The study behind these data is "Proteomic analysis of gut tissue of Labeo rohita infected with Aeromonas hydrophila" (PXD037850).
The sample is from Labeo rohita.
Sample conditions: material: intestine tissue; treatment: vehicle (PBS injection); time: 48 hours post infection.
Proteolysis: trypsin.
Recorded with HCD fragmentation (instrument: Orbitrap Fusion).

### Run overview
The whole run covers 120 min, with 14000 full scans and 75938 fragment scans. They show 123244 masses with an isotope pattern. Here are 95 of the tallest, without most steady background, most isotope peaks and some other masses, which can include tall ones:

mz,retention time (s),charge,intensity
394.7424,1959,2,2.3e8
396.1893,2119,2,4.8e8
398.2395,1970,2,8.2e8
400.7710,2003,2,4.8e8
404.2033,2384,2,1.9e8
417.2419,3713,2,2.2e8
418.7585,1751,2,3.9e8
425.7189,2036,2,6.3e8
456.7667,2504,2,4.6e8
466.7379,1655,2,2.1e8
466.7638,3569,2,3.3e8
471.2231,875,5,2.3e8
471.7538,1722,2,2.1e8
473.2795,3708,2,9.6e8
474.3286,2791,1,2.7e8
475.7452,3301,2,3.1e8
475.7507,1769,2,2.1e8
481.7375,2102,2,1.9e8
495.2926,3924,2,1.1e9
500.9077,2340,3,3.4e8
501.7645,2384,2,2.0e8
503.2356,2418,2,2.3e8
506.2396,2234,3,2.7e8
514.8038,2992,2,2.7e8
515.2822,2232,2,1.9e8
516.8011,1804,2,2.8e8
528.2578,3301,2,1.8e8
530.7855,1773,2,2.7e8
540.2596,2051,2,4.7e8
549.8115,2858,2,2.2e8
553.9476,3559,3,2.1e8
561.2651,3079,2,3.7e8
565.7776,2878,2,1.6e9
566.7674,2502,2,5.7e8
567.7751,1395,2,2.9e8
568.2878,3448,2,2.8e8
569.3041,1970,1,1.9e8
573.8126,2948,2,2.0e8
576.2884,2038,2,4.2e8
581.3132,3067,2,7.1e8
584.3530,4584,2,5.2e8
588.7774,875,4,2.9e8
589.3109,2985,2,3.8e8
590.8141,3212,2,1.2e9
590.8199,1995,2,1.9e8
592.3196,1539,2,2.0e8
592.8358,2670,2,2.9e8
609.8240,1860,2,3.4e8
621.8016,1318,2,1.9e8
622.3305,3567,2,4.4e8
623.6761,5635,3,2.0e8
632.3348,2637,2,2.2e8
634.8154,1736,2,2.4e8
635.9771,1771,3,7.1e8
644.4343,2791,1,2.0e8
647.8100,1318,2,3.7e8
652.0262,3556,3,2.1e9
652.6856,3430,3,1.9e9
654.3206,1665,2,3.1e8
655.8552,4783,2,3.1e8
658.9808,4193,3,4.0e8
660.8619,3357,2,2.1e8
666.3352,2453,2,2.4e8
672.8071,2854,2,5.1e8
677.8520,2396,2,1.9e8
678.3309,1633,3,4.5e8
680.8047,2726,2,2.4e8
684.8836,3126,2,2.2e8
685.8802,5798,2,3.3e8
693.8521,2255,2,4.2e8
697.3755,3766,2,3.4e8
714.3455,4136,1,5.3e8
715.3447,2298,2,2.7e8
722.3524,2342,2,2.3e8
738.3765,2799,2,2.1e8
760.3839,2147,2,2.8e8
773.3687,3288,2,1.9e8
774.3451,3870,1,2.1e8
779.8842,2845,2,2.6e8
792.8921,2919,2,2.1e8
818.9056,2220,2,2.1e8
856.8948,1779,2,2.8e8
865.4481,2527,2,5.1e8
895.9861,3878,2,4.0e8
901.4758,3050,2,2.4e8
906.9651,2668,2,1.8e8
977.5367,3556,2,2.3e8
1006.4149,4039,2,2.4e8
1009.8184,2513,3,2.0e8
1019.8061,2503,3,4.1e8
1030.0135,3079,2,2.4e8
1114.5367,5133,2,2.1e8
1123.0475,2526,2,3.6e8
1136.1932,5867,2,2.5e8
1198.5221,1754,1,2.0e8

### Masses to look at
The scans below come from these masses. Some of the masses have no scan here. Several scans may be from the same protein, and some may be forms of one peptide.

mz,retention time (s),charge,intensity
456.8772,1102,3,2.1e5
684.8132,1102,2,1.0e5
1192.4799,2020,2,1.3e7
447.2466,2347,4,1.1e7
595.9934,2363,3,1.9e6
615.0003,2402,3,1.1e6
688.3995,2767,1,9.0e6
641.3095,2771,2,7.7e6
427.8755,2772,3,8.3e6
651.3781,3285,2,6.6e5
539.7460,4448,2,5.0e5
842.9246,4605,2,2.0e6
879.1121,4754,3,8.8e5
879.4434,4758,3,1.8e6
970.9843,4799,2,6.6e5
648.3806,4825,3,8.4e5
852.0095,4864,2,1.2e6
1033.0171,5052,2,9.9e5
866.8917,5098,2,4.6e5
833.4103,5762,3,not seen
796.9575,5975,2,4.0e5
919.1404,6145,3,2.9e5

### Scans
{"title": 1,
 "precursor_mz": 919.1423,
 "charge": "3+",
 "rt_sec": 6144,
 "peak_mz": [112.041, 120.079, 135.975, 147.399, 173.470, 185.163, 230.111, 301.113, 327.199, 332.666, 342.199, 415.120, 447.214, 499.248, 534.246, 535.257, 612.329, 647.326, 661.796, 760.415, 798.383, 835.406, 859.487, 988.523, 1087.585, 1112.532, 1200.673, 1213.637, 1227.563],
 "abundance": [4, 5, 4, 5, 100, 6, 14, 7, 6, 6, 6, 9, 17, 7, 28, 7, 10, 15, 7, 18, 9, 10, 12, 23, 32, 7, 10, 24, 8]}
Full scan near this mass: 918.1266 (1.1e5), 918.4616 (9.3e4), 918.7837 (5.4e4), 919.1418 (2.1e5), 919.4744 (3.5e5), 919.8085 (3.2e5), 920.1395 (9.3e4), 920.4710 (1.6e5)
Candidate sequences:
#1 VVQGDIGEANEDVTQIVEVLLSGQDK (almost certain, 99%)
Source protein: RNA helicase (H4Q32_010105, A0ABQ8MTW0)
Matched peaks: y10 1087.59; y5 534.25; y9 988.52; y7 760.42; y4 447.21; y6 647.33; int(TQ) 230.11; y8 859.49; y11 1200.67; b6 612.33; b8 798.38; b12 1227.56; b11 1112.53; b5 499.25; int(QGD) 301.11; b3 327.20; int(IVE) 342.20

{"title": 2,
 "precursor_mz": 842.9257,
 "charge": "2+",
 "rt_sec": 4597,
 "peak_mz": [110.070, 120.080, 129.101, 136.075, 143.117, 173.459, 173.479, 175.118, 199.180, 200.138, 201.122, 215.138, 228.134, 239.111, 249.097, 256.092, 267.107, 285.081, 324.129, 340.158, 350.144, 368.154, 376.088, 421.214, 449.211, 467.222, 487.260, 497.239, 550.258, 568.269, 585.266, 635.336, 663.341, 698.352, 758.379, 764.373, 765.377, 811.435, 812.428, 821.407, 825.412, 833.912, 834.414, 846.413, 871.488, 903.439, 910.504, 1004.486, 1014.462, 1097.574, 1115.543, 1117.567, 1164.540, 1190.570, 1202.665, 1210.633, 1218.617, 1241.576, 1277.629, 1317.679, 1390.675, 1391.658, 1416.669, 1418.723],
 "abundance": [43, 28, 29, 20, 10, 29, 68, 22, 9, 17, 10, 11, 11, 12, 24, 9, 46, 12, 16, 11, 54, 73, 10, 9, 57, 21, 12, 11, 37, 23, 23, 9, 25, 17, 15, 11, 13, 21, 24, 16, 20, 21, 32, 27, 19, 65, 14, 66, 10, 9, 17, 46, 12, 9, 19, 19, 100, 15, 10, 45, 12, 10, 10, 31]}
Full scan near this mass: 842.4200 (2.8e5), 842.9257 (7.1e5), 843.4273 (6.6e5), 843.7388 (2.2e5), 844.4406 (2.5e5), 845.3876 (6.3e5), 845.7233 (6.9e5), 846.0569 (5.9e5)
Candidate sequences:
#1 [Acetyl]-SHTVTLTGPSPWGFR (almost certain, 99%)
Source protein: PDZ and LIM domain protein 4 (ROHU_019075, A0A498N9T2)
Matched peaks: y11 1218.62; b3 368.15; y9 1004.49; y8 903.44; b4-H2O 449.21; b3-H2O 350.14; y10 1117.57; b2 267.11; y12 1317.68; imm(H) 110.07; b5-H2O 550.26; p-NH3(2+) 834.41; y13 1418.72; imm(F) 120.08; y7 846.41; b6-H2O 663.34; b2-H2O 249.10; b5 568.27; y1 175.12; b4 467.22; p-H2O(2+) 833.91; b8-H2O 821.41; a2 239.11; a3 340.16; int(TL) 215.14; int(TV) 201.12

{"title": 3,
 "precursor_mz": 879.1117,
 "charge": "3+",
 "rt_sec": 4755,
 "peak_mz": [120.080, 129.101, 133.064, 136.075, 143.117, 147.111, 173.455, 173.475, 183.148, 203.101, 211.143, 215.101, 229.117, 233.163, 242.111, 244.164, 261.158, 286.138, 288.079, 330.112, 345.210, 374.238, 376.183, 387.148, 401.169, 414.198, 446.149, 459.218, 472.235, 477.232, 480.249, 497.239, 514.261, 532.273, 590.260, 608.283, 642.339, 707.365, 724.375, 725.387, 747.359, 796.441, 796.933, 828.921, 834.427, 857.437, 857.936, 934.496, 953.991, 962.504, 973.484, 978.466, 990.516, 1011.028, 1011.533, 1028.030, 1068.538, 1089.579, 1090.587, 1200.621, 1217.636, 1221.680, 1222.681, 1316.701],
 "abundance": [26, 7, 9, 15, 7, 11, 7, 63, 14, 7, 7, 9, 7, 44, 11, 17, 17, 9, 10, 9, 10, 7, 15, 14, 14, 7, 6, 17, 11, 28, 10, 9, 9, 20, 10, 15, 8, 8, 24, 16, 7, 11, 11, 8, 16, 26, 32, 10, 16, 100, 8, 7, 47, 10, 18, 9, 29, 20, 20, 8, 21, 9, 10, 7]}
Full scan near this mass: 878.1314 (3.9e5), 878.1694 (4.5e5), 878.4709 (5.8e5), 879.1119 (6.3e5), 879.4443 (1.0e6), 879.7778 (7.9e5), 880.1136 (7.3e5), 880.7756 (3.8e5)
Candidate sequences:
#1 VDDGIDSQDVAADLGVDHQVIVGAVK (highly likely, 90%)
Source protein: phenylalanine--tRNA ligase (ROHU_003781, A0A498NUW6)
Matched peaks: y21(2+) 1068.54; y20(2+)+i 1011.53; b4 387.15; y1 147.11; y16(2+) 796.44; y12+i 1222.68; y20(2+) 1011.03; b2 215.10; y12 1221.68; y1-H2O 129.10; y4 374.24

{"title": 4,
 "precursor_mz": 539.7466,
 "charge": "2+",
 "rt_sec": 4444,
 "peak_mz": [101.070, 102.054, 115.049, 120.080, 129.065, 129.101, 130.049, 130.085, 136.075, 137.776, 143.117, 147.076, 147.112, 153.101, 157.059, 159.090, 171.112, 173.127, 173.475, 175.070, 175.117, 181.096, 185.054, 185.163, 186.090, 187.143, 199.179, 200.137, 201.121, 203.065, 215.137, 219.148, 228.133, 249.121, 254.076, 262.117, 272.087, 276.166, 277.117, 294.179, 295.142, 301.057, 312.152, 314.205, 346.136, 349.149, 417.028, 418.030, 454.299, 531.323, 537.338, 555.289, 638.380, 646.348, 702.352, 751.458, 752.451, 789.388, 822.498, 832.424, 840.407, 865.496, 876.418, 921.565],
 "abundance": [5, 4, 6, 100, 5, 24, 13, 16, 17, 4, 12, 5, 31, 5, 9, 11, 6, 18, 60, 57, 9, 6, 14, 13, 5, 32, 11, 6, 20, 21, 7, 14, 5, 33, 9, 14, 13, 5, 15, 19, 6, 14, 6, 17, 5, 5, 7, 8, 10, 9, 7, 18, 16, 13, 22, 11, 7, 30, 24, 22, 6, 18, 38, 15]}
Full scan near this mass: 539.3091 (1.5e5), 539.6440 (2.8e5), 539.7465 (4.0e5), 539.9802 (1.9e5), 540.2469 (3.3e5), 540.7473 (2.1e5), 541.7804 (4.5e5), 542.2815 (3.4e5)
Candidate sequences:
#1 DSSSFNFFK (almost certain, 99%)
Source protein: Phosphoinositide phospholipase C (ROHU_029432, A0A498LWN1)
Matched peaks: imm(F) 120.08; a2 175.07; y7 876.42; y1 147.11; y6 789.39; y1-H2O 129.10; y5 702.35; b2 203.07; y2 294.18; y4 555.29; y1-NH3 130.09; b2-H2O 185.05; b3-H2O 272.09; y2-H2O 276.17; int(SFN) 349.15

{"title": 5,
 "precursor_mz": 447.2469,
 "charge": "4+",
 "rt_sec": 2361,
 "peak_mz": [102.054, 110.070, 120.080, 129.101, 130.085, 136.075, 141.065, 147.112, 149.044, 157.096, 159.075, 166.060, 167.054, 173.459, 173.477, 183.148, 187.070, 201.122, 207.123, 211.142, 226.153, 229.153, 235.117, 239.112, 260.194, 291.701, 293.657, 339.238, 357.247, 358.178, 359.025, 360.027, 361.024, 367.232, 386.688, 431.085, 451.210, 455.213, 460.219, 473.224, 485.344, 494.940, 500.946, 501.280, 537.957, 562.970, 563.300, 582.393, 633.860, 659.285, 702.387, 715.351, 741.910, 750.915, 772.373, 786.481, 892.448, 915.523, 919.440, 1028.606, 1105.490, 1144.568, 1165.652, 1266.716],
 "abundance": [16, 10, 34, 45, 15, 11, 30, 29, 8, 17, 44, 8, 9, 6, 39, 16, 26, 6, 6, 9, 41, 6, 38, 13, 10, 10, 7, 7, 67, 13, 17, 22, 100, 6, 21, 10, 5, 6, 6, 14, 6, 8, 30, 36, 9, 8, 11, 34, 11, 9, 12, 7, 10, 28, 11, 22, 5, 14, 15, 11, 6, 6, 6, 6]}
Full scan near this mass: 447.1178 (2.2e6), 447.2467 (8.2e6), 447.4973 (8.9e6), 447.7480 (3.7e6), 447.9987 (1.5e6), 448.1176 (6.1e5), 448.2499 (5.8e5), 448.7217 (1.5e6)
Candidate sequences:
#1 VGEPHTHLEGFPKPLK (almost certain, 99%)
Source protein: Warm-temperature acclimation related 65 kDa protein (Wap 65, A0A0U2GRZ6)
Matched peaks: y3 357.25; a2 129.10; y13(3+)+i 501.28; y5 582.39; imm(F) 120.08; y13(3+) 500.95; y1 147.11; y13(2+) 750.92; y7 786.48; b2 157.10; imm(E) 102.05; y1-NH3 130.09; y8 915.52; int(PHTH) 473.22; y12(2+) 702.39; y9 1028.61; y11(2+) 633.86; y15(3+)+i 563.30; y13-H2O(2+) 741.91; y2 260.19; y5(2+) 291.70; imm(H) 110.07; y15(3+) 562.97; y3-H2O 339.24; int(PHTHLE) 715.35; y4 485.34; y11 1266.72

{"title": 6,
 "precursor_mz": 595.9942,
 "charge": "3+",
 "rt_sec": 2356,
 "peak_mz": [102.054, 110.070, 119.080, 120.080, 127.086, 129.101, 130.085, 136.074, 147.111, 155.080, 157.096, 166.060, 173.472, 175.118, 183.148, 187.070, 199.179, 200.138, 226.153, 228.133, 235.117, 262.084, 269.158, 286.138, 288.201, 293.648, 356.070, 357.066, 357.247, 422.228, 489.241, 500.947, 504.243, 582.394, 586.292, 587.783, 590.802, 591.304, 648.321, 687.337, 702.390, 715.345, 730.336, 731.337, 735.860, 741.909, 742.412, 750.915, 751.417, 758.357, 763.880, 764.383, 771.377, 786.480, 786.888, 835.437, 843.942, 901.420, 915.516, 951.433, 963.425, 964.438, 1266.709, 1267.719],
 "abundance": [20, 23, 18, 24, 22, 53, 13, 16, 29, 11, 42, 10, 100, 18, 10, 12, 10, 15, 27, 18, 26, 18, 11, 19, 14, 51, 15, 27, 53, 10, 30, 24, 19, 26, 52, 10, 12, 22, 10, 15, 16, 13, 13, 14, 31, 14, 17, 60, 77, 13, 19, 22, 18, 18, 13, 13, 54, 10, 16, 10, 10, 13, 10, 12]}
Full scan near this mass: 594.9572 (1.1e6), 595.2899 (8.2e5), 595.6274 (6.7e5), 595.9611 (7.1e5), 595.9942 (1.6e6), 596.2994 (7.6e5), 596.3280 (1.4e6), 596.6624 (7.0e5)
Same neutral mass as scan 5, at another charge and at about the same time. The peaks in common include scan 5's y3, y5, y7, y8, y11, y12(2+), y13(2+) and y13(3+).
Candidate sequences:
#1 VGEPHTHLEGFPKPLK (almost certain, 99%)
Source protein: Warm-temperature acclimation related 65 kDa protein (Wap 65, A0A0U2GRZ6)
Matched peaks: y13(2+)+i 751.42; y13(2+) 750.92; y15(2+) 843.94; y3 357.25; a2 129.10; b2 157.10; y1 147.11; y5 582.39; y13(3+) 500.95; imm(F) 120.08; imm(H) 110.07; b14(2+)+i 764.38; imm(E) 102.05; b14(2+) 763.88; b3 286.14; y7 786.48; y13-H2O(2+)+i 742.41; y8 915.52; y12(2+) 702.39; y13-H2O(2+) 741.91; b7 758.36; int(PHTHLE) 715.35; y15-NH3(2+) 835.44; y1-NH3 130.09; y11+i 1267.72; y11 1266.71

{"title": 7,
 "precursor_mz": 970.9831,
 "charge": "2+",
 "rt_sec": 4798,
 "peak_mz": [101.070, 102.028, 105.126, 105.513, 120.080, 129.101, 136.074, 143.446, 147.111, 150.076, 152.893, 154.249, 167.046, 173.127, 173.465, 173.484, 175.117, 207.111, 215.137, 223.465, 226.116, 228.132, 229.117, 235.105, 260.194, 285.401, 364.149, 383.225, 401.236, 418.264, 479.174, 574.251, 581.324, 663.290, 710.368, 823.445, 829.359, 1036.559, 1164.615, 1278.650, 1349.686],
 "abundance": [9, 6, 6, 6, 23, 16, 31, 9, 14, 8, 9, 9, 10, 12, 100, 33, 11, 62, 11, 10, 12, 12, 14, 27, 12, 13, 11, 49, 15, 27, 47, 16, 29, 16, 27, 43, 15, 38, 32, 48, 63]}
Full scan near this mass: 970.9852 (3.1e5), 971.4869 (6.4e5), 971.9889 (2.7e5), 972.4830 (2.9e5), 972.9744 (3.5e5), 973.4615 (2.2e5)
Candidate sequences:
#1 SFEDLANQNVIEYGTIK (almost certain, 99%)
Source protein: Phosphoinositide phospholipase C (ROHU_029432, A0A498LWN1)
Matched peaks: y12 1349.69; a2 207.11; y11 1278.65; b4 479.17; y7 823.45; y9 1036.56; y10 1164.62; imm(Y) 136.07; y5 581.32; y6 710.37; b2 235.11; y4 418.26; imm(F) 120.08; b5-H2O 574.25; y1-H2O 129.10; b6 663.29; y4-NH3 401.24; int(DL) 229.12; y1 147.11; y2 260.19; int(TI) 215.14; b3 364.15; imm(Q) 101.07

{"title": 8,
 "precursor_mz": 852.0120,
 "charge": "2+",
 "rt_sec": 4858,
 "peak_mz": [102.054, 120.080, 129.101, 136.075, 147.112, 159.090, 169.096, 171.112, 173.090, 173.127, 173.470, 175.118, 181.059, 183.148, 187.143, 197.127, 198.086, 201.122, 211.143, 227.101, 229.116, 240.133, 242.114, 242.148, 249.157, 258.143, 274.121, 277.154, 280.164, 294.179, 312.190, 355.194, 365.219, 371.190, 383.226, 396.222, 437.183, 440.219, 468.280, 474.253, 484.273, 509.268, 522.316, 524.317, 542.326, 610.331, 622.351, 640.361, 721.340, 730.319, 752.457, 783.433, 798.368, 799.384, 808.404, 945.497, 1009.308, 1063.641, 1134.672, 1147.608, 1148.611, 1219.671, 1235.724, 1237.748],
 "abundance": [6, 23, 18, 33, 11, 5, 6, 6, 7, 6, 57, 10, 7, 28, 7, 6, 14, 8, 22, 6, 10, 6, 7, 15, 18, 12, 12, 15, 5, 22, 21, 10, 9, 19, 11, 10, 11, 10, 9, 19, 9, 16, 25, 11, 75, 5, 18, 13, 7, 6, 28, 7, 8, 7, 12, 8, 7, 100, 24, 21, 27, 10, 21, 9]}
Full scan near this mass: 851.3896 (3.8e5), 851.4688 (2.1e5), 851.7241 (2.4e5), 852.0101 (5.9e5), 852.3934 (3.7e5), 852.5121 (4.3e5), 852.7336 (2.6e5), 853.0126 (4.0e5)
Candidate sequences:
#1 LGSPITAPLTPIPGLQK (almost certain, 99%)
Source protein: PDZ and LIM domain protein 4 (ROHU_019075, A0A498N9T2)
Matched peaks: y10 1063.64; y5 542.33; y7 752.46; y11 1134.67; int(PIT-H2O) 294.18; y12 1235.72; int(PIT) 312.19; y1-H2O 129.10; b7-H2O 622.35; b7 640.36; b3 258.14; int(PITA) 383.23; y1 147.11; b4 355.19; int(PGLQ) 396.22; b5 468.28; int(GSP) 242.11; b2 171.11; b3-H2O 240.13

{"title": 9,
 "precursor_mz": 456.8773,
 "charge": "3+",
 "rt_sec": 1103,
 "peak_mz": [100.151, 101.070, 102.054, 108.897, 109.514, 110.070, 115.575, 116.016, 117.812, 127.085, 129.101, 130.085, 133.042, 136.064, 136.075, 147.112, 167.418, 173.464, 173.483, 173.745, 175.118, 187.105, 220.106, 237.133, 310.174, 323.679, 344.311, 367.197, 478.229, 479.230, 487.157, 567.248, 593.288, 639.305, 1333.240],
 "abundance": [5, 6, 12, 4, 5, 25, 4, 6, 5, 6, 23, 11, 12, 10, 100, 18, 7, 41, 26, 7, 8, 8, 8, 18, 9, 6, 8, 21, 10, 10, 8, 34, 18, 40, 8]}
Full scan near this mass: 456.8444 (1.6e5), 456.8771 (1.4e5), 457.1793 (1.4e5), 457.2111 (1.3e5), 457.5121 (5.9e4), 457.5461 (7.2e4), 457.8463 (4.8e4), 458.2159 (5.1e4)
Candidate sequences:
#1 VHSEGGYGSQGYK (almost certain, 99%)
Source protein: phenylalanine--tRNA ligase (ROHU_003781, A0A498NUW6)
Matched peaks: imm(Y) 136.08; y6 639.31; b6 567.25; imm(H) 110.07; y1-H2O 129.10; y3 367.20; b2 237.13; y1 147.11; imm(E) 102.05; y1-NH3 130.09; y4-NH3 478.23; y2 310.17; imm(Q) 101.07

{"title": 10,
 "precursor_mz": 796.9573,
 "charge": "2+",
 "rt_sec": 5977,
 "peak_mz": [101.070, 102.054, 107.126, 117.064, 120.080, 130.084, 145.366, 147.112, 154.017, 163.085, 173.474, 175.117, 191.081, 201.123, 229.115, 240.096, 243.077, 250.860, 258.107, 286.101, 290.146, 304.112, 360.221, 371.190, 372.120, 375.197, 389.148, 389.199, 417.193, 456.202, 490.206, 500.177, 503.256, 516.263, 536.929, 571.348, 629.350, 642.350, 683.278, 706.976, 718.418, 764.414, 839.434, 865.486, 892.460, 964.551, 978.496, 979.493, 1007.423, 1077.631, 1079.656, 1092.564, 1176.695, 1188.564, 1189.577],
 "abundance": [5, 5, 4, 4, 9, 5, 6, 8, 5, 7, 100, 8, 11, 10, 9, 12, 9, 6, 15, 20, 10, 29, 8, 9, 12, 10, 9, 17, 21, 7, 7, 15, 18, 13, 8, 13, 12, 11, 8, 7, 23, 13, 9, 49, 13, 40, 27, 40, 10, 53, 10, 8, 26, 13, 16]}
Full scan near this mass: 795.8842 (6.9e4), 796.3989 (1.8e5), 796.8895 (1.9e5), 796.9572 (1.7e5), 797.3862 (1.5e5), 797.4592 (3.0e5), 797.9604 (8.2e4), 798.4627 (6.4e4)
Candidate sequences:
#1 TSDIVLVFFPIVSR (almost certain, 99%)
Source protein: Uncharacterized protein (ROHU_034504, A0A498L471)
Matched peaks: y9 1077.63; y7 865.49; y8 964.55; b3 304.11; y10 1176.70; y6 718.42; b4 417.19; b3-H2O 286.10; a4 389.20; b5 516.26; y5 571.35; b6 629.35; imm(F) 120.08; y1 175.12

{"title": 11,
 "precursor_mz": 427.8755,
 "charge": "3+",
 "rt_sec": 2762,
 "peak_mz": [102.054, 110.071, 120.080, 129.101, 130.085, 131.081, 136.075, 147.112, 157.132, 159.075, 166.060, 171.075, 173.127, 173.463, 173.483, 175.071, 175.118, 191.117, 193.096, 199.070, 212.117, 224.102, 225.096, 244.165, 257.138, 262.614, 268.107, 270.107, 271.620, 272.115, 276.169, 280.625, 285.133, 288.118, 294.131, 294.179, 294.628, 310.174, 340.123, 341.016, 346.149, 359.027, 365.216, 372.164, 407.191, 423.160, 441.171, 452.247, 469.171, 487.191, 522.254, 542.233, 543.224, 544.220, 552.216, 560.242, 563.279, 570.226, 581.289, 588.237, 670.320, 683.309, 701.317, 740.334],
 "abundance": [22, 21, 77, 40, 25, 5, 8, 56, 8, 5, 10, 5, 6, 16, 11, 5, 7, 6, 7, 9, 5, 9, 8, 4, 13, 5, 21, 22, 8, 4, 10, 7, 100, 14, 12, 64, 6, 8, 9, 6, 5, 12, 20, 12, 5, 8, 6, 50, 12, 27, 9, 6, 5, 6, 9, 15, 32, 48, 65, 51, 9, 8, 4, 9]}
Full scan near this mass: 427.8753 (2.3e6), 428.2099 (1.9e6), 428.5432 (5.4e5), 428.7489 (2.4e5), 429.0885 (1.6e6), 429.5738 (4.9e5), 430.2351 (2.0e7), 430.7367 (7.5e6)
Candidate sequences:
#1 FHSDTIESAFK (almost certain, 99%)
Source protein: Warm-temperature acclimation related 65 kDa protein (Wap 65, A0A0U2GRZ6)
Matched peaks: b2 285.13; imm(F) 120.08; y5 581.29; y2 294.18; y1 147.11; b5 588.24; y4 452.25; b5-H2O 570.23; y1-H2O 129.10; y5-H2O 563.28; b4 487.19; y1-NH3 130.09; int(ESA-H2O) 270.11; imm(E) 102.05; imm(H) 110.07; y3 365.22; a5 560.24; int(ESA) 288.12; a2 257.14; b3 372.16; y2-H2O 276.17; int(HSD) 340.12; b6-H2O 683.31; int(HS) 225.10; int(HSDT) 441.17; int(SA) 159.08; int(SA-CO) 131.08; b6 701.32

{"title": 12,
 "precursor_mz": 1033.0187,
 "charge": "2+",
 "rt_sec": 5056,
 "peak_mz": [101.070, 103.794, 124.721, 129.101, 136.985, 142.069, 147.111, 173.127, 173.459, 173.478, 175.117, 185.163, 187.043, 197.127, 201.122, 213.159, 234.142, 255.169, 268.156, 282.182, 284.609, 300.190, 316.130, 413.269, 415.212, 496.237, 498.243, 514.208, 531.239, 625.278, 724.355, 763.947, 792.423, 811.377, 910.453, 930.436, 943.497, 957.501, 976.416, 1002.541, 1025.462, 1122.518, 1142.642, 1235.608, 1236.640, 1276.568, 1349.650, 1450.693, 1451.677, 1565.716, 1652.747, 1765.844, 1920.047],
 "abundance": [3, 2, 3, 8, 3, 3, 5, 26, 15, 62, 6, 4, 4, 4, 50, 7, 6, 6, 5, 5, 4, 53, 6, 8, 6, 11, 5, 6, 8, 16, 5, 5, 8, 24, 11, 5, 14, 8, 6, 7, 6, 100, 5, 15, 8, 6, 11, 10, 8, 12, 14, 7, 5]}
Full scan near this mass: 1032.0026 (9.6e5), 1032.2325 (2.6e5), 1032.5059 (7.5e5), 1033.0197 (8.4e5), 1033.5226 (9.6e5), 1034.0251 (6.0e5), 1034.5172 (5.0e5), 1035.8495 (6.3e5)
Candidate sequences:
#1 TVVLSDTNLPDVSVEDFSK (almost certain, 99%)
Source protein: Ketohexokinase (H4Q32_010833, A0ABQ8LU76)
Matched peaks: y10 1122.52; b3 300.19; b2 201.12; a2 173.13; y7 811.38; y5 625.28; y11 1235.61; y15 1652.75; b9 943.50; y14 1565.72; y8 910.45; y12 1349.65; y4 496.24; y13 1450.69; b12-H2O 1236.64; y1-H2O 129.10; b4 413.27; int(VL) 213.16; y16 1765.84; y2 234.14; y9 1025.46; b3-H2O 282.18; y6 724.36; y1 147.11; int(VL-CO) 185.16

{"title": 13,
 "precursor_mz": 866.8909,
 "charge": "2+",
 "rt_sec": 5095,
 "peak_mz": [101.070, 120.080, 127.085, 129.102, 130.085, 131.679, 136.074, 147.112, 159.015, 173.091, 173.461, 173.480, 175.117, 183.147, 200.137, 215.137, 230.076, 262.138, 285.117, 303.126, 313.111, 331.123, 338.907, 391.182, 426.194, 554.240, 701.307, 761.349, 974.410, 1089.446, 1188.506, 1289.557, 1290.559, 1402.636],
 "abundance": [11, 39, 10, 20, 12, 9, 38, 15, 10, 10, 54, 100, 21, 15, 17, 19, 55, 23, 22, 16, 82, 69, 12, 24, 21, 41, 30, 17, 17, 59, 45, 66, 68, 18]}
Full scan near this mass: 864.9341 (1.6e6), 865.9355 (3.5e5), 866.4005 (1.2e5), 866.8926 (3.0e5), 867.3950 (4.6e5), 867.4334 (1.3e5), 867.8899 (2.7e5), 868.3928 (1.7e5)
Candidate sequences:
#1 DNTLTVDC[Carbamidomethyl]LFYEDK (almost certain, 99%)
Source protein: Uncharacterized protein (ROHU_034504, A0A498L471)
Matched peaks: b3-H2O 313.11; b3 331.12; y10+i 1290.56; y10 1289.56; y8 1089.45; b2 230.08; y9 1188.51; y4 554.24; imm(F) 120.08; imm(Y) 136.07; y5 701.31; y3 391.18; y2 262.14; b4-H2O 426.19; y1-H2O 129.10; int(TL) 215.14; y11 1402.64; y7 974.41; a3 303.13; y1 147.11; y1-NH3 130.09

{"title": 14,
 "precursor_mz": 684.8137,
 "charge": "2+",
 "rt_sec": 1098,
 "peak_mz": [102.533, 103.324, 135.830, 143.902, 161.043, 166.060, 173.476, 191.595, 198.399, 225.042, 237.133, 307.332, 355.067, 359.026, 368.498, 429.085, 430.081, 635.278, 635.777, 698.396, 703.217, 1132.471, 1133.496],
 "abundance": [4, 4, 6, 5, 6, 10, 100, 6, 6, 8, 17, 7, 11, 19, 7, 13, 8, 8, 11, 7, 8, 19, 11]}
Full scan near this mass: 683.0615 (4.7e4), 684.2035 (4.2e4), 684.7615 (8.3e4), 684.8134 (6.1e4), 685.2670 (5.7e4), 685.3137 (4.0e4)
Candidate sequences:
#1 VHSEGGYGSQGYK (about even, 60%)
#2 other (about even, 40%)
Source protein: phenylalanine--tRNA ligase (ROHU_003781, A0A498NUW6), if the peptide is right
Matched peaks: y11 1132.47; b2 237.13; y12(2+)+i 635.78; y12(2+) 635.28

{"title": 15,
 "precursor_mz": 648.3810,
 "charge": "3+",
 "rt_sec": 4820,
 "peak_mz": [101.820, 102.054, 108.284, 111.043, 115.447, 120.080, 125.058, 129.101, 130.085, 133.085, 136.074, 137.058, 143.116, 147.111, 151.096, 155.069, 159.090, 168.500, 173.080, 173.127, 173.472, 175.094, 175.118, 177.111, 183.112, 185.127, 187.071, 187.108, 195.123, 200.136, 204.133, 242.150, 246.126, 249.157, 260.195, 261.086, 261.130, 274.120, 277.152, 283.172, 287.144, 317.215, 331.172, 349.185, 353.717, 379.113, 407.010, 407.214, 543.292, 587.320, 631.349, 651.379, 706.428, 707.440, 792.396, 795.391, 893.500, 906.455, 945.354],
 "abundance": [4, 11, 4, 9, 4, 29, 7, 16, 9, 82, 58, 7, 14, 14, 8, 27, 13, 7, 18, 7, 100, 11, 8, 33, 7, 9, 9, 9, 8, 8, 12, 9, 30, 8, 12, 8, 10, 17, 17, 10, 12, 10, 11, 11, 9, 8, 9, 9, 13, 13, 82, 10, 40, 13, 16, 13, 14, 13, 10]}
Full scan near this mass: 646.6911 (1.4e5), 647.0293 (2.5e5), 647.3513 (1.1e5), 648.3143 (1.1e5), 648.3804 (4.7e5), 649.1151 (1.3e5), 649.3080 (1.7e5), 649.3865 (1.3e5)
Candidate sequences: no reliable match

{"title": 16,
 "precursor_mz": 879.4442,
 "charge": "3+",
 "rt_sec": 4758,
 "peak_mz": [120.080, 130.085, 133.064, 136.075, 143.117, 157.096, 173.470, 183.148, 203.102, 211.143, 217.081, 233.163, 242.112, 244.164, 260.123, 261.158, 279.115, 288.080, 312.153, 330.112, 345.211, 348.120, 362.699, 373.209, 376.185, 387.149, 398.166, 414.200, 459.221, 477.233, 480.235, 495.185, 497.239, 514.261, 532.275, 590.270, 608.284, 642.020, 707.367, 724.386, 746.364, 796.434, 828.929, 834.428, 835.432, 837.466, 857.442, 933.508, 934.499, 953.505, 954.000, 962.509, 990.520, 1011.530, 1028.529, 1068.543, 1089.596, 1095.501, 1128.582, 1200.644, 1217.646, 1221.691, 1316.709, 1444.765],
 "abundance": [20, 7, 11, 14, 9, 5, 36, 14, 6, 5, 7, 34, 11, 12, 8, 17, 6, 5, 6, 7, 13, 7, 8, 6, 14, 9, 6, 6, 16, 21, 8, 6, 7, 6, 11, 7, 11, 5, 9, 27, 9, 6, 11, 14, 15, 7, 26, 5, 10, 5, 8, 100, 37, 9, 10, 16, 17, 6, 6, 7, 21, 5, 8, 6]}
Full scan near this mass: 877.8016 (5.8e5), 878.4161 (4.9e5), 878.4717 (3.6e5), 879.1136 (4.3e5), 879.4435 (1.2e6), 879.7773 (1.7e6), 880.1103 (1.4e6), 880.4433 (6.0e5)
Candidate sequences:
#1 VDDGIDSQDVAADLGVDHQVIVGAVK with an M+1 precursor (about even, 55%)
#2 SDPITMLKDRMISNNMASLEEIK (less likely, 10%)
#3 other (less likely, 35%)
The fragments do not clearly separate these candidates.
Source protein: phenylalanine--tRNA ligase (ROHU_003781, A0A498NUW6), if the peptide is right
Matched peaks (best match): y21(2+) 1068.54; b4 387.15; y17-NH3(2+) 837.47; y1-NH3 130.09; y16(2+) 796.43; y12 1221.69

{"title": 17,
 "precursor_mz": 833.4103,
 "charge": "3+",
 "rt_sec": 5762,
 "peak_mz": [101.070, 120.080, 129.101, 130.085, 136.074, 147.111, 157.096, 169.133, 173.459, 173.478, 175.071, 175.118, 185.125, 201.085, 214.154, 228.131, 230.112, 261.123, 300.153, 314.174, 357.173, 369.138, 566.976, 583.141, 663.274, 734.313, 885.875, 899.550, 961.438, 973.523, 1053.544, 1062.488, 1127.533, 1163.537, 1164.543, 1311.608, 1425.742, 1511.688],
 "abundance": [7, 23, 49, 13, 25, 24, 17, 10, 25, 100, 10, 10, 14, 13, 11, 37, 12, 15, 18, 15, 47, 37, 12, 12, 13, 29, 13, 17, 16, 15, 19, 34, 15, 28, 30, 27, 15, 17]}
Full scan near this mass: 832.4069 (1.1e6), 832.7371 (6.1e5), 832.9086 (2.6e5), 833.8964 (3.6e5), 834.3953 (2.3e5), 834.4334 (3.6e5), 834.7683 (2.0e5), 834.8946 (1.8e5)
Candidate sequences: unassigned

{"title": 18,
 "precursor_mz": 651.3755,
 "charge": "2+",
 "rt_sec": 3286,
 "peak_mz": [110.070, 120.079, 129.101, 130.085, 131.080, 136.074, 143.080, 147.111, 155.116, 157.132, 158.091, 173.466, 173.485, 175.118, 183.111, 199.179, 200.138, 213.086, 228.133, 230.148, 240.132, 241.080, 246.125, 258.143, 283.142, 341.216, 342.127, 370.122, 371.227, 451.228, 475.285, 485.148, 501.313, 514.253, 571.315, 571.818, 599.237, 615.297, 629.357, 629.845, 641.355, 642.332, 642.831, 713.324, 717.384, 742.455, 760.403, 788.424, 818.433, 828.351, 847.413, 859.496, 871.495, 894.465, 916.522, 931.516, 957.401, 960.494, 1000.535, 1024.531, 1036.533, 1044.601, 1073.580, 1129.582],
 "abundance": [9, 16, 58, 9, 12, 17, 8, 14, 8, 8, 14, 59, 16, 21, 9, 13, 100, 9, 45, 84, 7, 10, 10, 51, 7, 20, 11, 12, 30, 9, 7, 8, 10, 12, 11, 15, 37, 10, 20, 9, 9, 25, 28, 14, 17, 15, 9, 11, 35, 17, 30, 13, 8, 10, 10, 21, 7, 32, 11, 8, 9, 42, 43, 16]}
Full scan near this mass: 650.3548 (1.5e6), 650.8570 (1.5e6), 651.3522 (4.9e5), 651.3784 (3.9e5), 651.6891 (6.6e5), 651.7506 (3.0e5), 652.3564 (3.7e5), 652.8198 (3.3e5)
Candidate sequences:
#1 EKILPGFWVGR (less likely, 30%)
#2 other (more likely than not, 70%)
Source protein: Tripartite motif-containing protein 16-like protein (H4Q32_014091, A0ABQ8LSX4), if the peptide is right
Matched peaks: a2 230.15; b2 258.14; y9 1044.60; y7 818.43; b3 371.23; y1 175.12; y8 931.52; imm(F) 120.08; y1-NH3 158.09; b2-H2O 240.13

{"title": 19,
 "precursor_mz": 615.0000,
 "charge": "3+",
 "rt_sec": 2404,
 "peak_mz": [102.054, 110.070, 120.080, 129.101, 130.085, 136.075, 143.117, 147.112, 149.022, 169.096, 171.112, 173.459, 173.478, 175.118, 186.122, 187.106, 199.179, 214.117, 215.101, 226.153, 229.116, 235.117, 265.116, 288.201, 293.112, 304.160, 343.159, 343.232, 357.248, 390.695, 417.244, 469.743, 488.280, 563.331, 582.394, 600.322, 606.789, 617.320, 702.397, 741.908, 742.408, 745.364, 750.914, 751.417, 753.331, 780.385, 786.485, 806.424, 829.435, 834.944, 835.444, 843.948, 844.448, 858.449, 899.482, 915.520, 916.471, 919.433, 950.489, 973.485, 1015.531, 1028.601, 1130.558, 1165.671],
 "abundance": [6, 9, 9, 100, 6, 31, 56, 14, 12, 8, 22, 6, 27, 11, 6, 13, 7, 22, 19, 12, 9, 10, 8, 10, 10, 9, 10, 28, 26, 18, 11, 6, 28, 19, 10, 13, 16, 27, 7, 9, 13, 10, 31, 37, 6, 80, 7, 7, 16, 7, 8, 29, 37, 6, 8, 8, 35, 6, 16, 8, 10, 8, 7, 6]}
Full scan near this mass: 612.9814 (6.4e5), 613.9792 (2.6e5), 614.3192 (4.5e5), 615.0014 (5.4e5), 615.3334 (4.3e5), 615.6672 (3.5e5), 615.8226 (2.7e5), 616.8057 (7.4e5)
Relative to scan 6, the neutral mass is about 57.02 Da heavier. Shared peaks include that scan's y1, y3, y5, y7, y8, y12(2+), y13(2+) and y15(2+). Shifted by that mass: scan 6's b2 to 214.12, b3 to 343.16.
Candidate sequences:
#1 [Carbamidomethyl]-VGEPHTHLEGFPKPLK (more likely than not, 80%)
#2 other (less likely, 20%)
Source protein: Warm-temperature acclimation related 65 kDa protein (Wap 65, A0A0U2GRZ6), if the peptide is right
Matched peaks: a1 129.10; y15(2+)+i 844.45; y13(2+)+i 751.42; y13(2+) 750.91; y15(2+) 843.95; y3 357.25; b2 214.12; y1 147.11; y13-NH3(2+) 742.41; y5 582.39; b3 343.16; imm(H) 110.07; y13-H2O(2+) 741.91; imm(F) 120.08; y15-NH3(2+) 835.44; y8 915.52; y9 1028.60; y7 786.49; y14-H2O(2+) 806.42; y15-H2O(2+) 834.94; y12(2+) 702.40; y1-NH3 130.09; y10 1165.67; a2 186.12; imm(E) 102.05

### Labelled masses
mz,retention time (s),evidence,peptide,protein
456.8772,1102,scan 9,VHSEGGYGSQGYK,phenylalanine--tRNA ligase (A0A498NUW6)
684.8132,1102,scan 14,VHSEGGYGSQGYK (uncertain),"phenylalanine--tRNA ligase (A0A498NUW6), if the peptide is right"
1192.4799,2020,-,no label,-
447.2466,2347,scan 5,VGEPHTHLEGFPKPLK,Wap 65
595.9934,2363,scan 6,VGEPHTHLEGFPKPLK,Wap 65
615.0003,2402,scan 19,[Carbamidomethyl]-VGEPHTHLEGFPKPLK (uncertain),"Wap 65, if the peptide is right"
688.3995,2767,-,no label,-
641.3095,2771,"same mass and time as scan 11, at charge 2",FHSDTIESAFK,Wap 65
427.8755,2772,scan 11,FHSDTIESAFK,Wap 65
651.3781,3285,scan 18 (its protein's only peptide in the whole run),EKILPGFWVGR (only a guess),"Tripartite motif-containing protein 16-like protein (A0ABQ8LSX4), if the peptide is right (rests on one peptide)"
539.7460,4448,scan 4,DSSSFNFFK,Phosphoinositide phospholipase C (A0A498LWN1)
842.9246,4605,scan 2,[Acetyl]-SHTVTLTGPSPWGFR,PDZ and LIM domain protein 4 (A0A498N9T2)
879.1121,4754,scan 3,VDDGIDSQDVAADLGVDHQVIVGAVK,phenylalanine--tRNA ligase (A0A498NUW6)
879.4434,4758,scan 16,VDDGIDSQDVAADLGVDHQVIVGAVK with an M+1 precursor (uncertain),"phenylalanine--tRNA ligase (A0A498NUW6), if the peptide is right"
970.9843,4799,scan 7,SFEDLANQNVIEYGTIK,Phosphoinositide phospholipase C (A0A498LWN1)
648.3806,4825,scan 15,no label,-
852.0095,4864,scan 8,LGSPITAPLTPIPGLQK,PDZ and LIM domain protein 4 (A0A498N9T2)
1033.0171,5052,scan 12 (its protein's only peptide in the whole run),TVVLSDTNLPDVSVEDFSK,Ketohexokinase (A0ABQ8LU76) (rests on one peptide)
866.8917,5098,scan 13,DNTLTVDC[Carbamidomethyl]LFYEDK,Uncharacterized protein (A0A498L471)
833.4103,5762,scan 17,no label,-
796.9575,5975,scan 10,TSDIVLVFFPIVSR,Uncharacterized protein (A0A498L471)
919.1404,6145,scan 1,VVQGDIGEANEDVTQIVEVLLSGQDK,RNA helicase (A0ABQ8MTW0)

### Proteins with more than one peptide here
- Scans 2 and 8: 2 peptides of PDZ and LIM domain protein 4 (ROHU_019075, A0A498N9T2). These scans cover residues 2-16 and 254-270 of its 349 residues.
- Scans 3 and 9: 2 peptides of phenylalanine--tRNA ligase (ROHU_003781, A0A498NUW6). These scans cover residues 28-53 and 310-322 of its 508 residues. Scans 14 and 16 may belong here too.
- Scans 4 and 7: 2 peptides of Phosphoinositide phospholipase C (ROHU_029432, A0A498LWN1). These scans cover residues 1723-1748 of its 2034 residues.
- Scans 5, 6 and 11: 2 peptides of Warm-temperature acclimation related 65 kDa protein (Wap 65, A0A0U2GRZ6). These scans cover residues 125-135 and 164-179 of its 195 residues. Scan 19 may belong here too.
- Scans 10 and 13: 2 peptides of Uncharacterized protein (ROHU_034504, A0A498L471). These scans cover residues 10-23 and 68-81 of its 124 residues.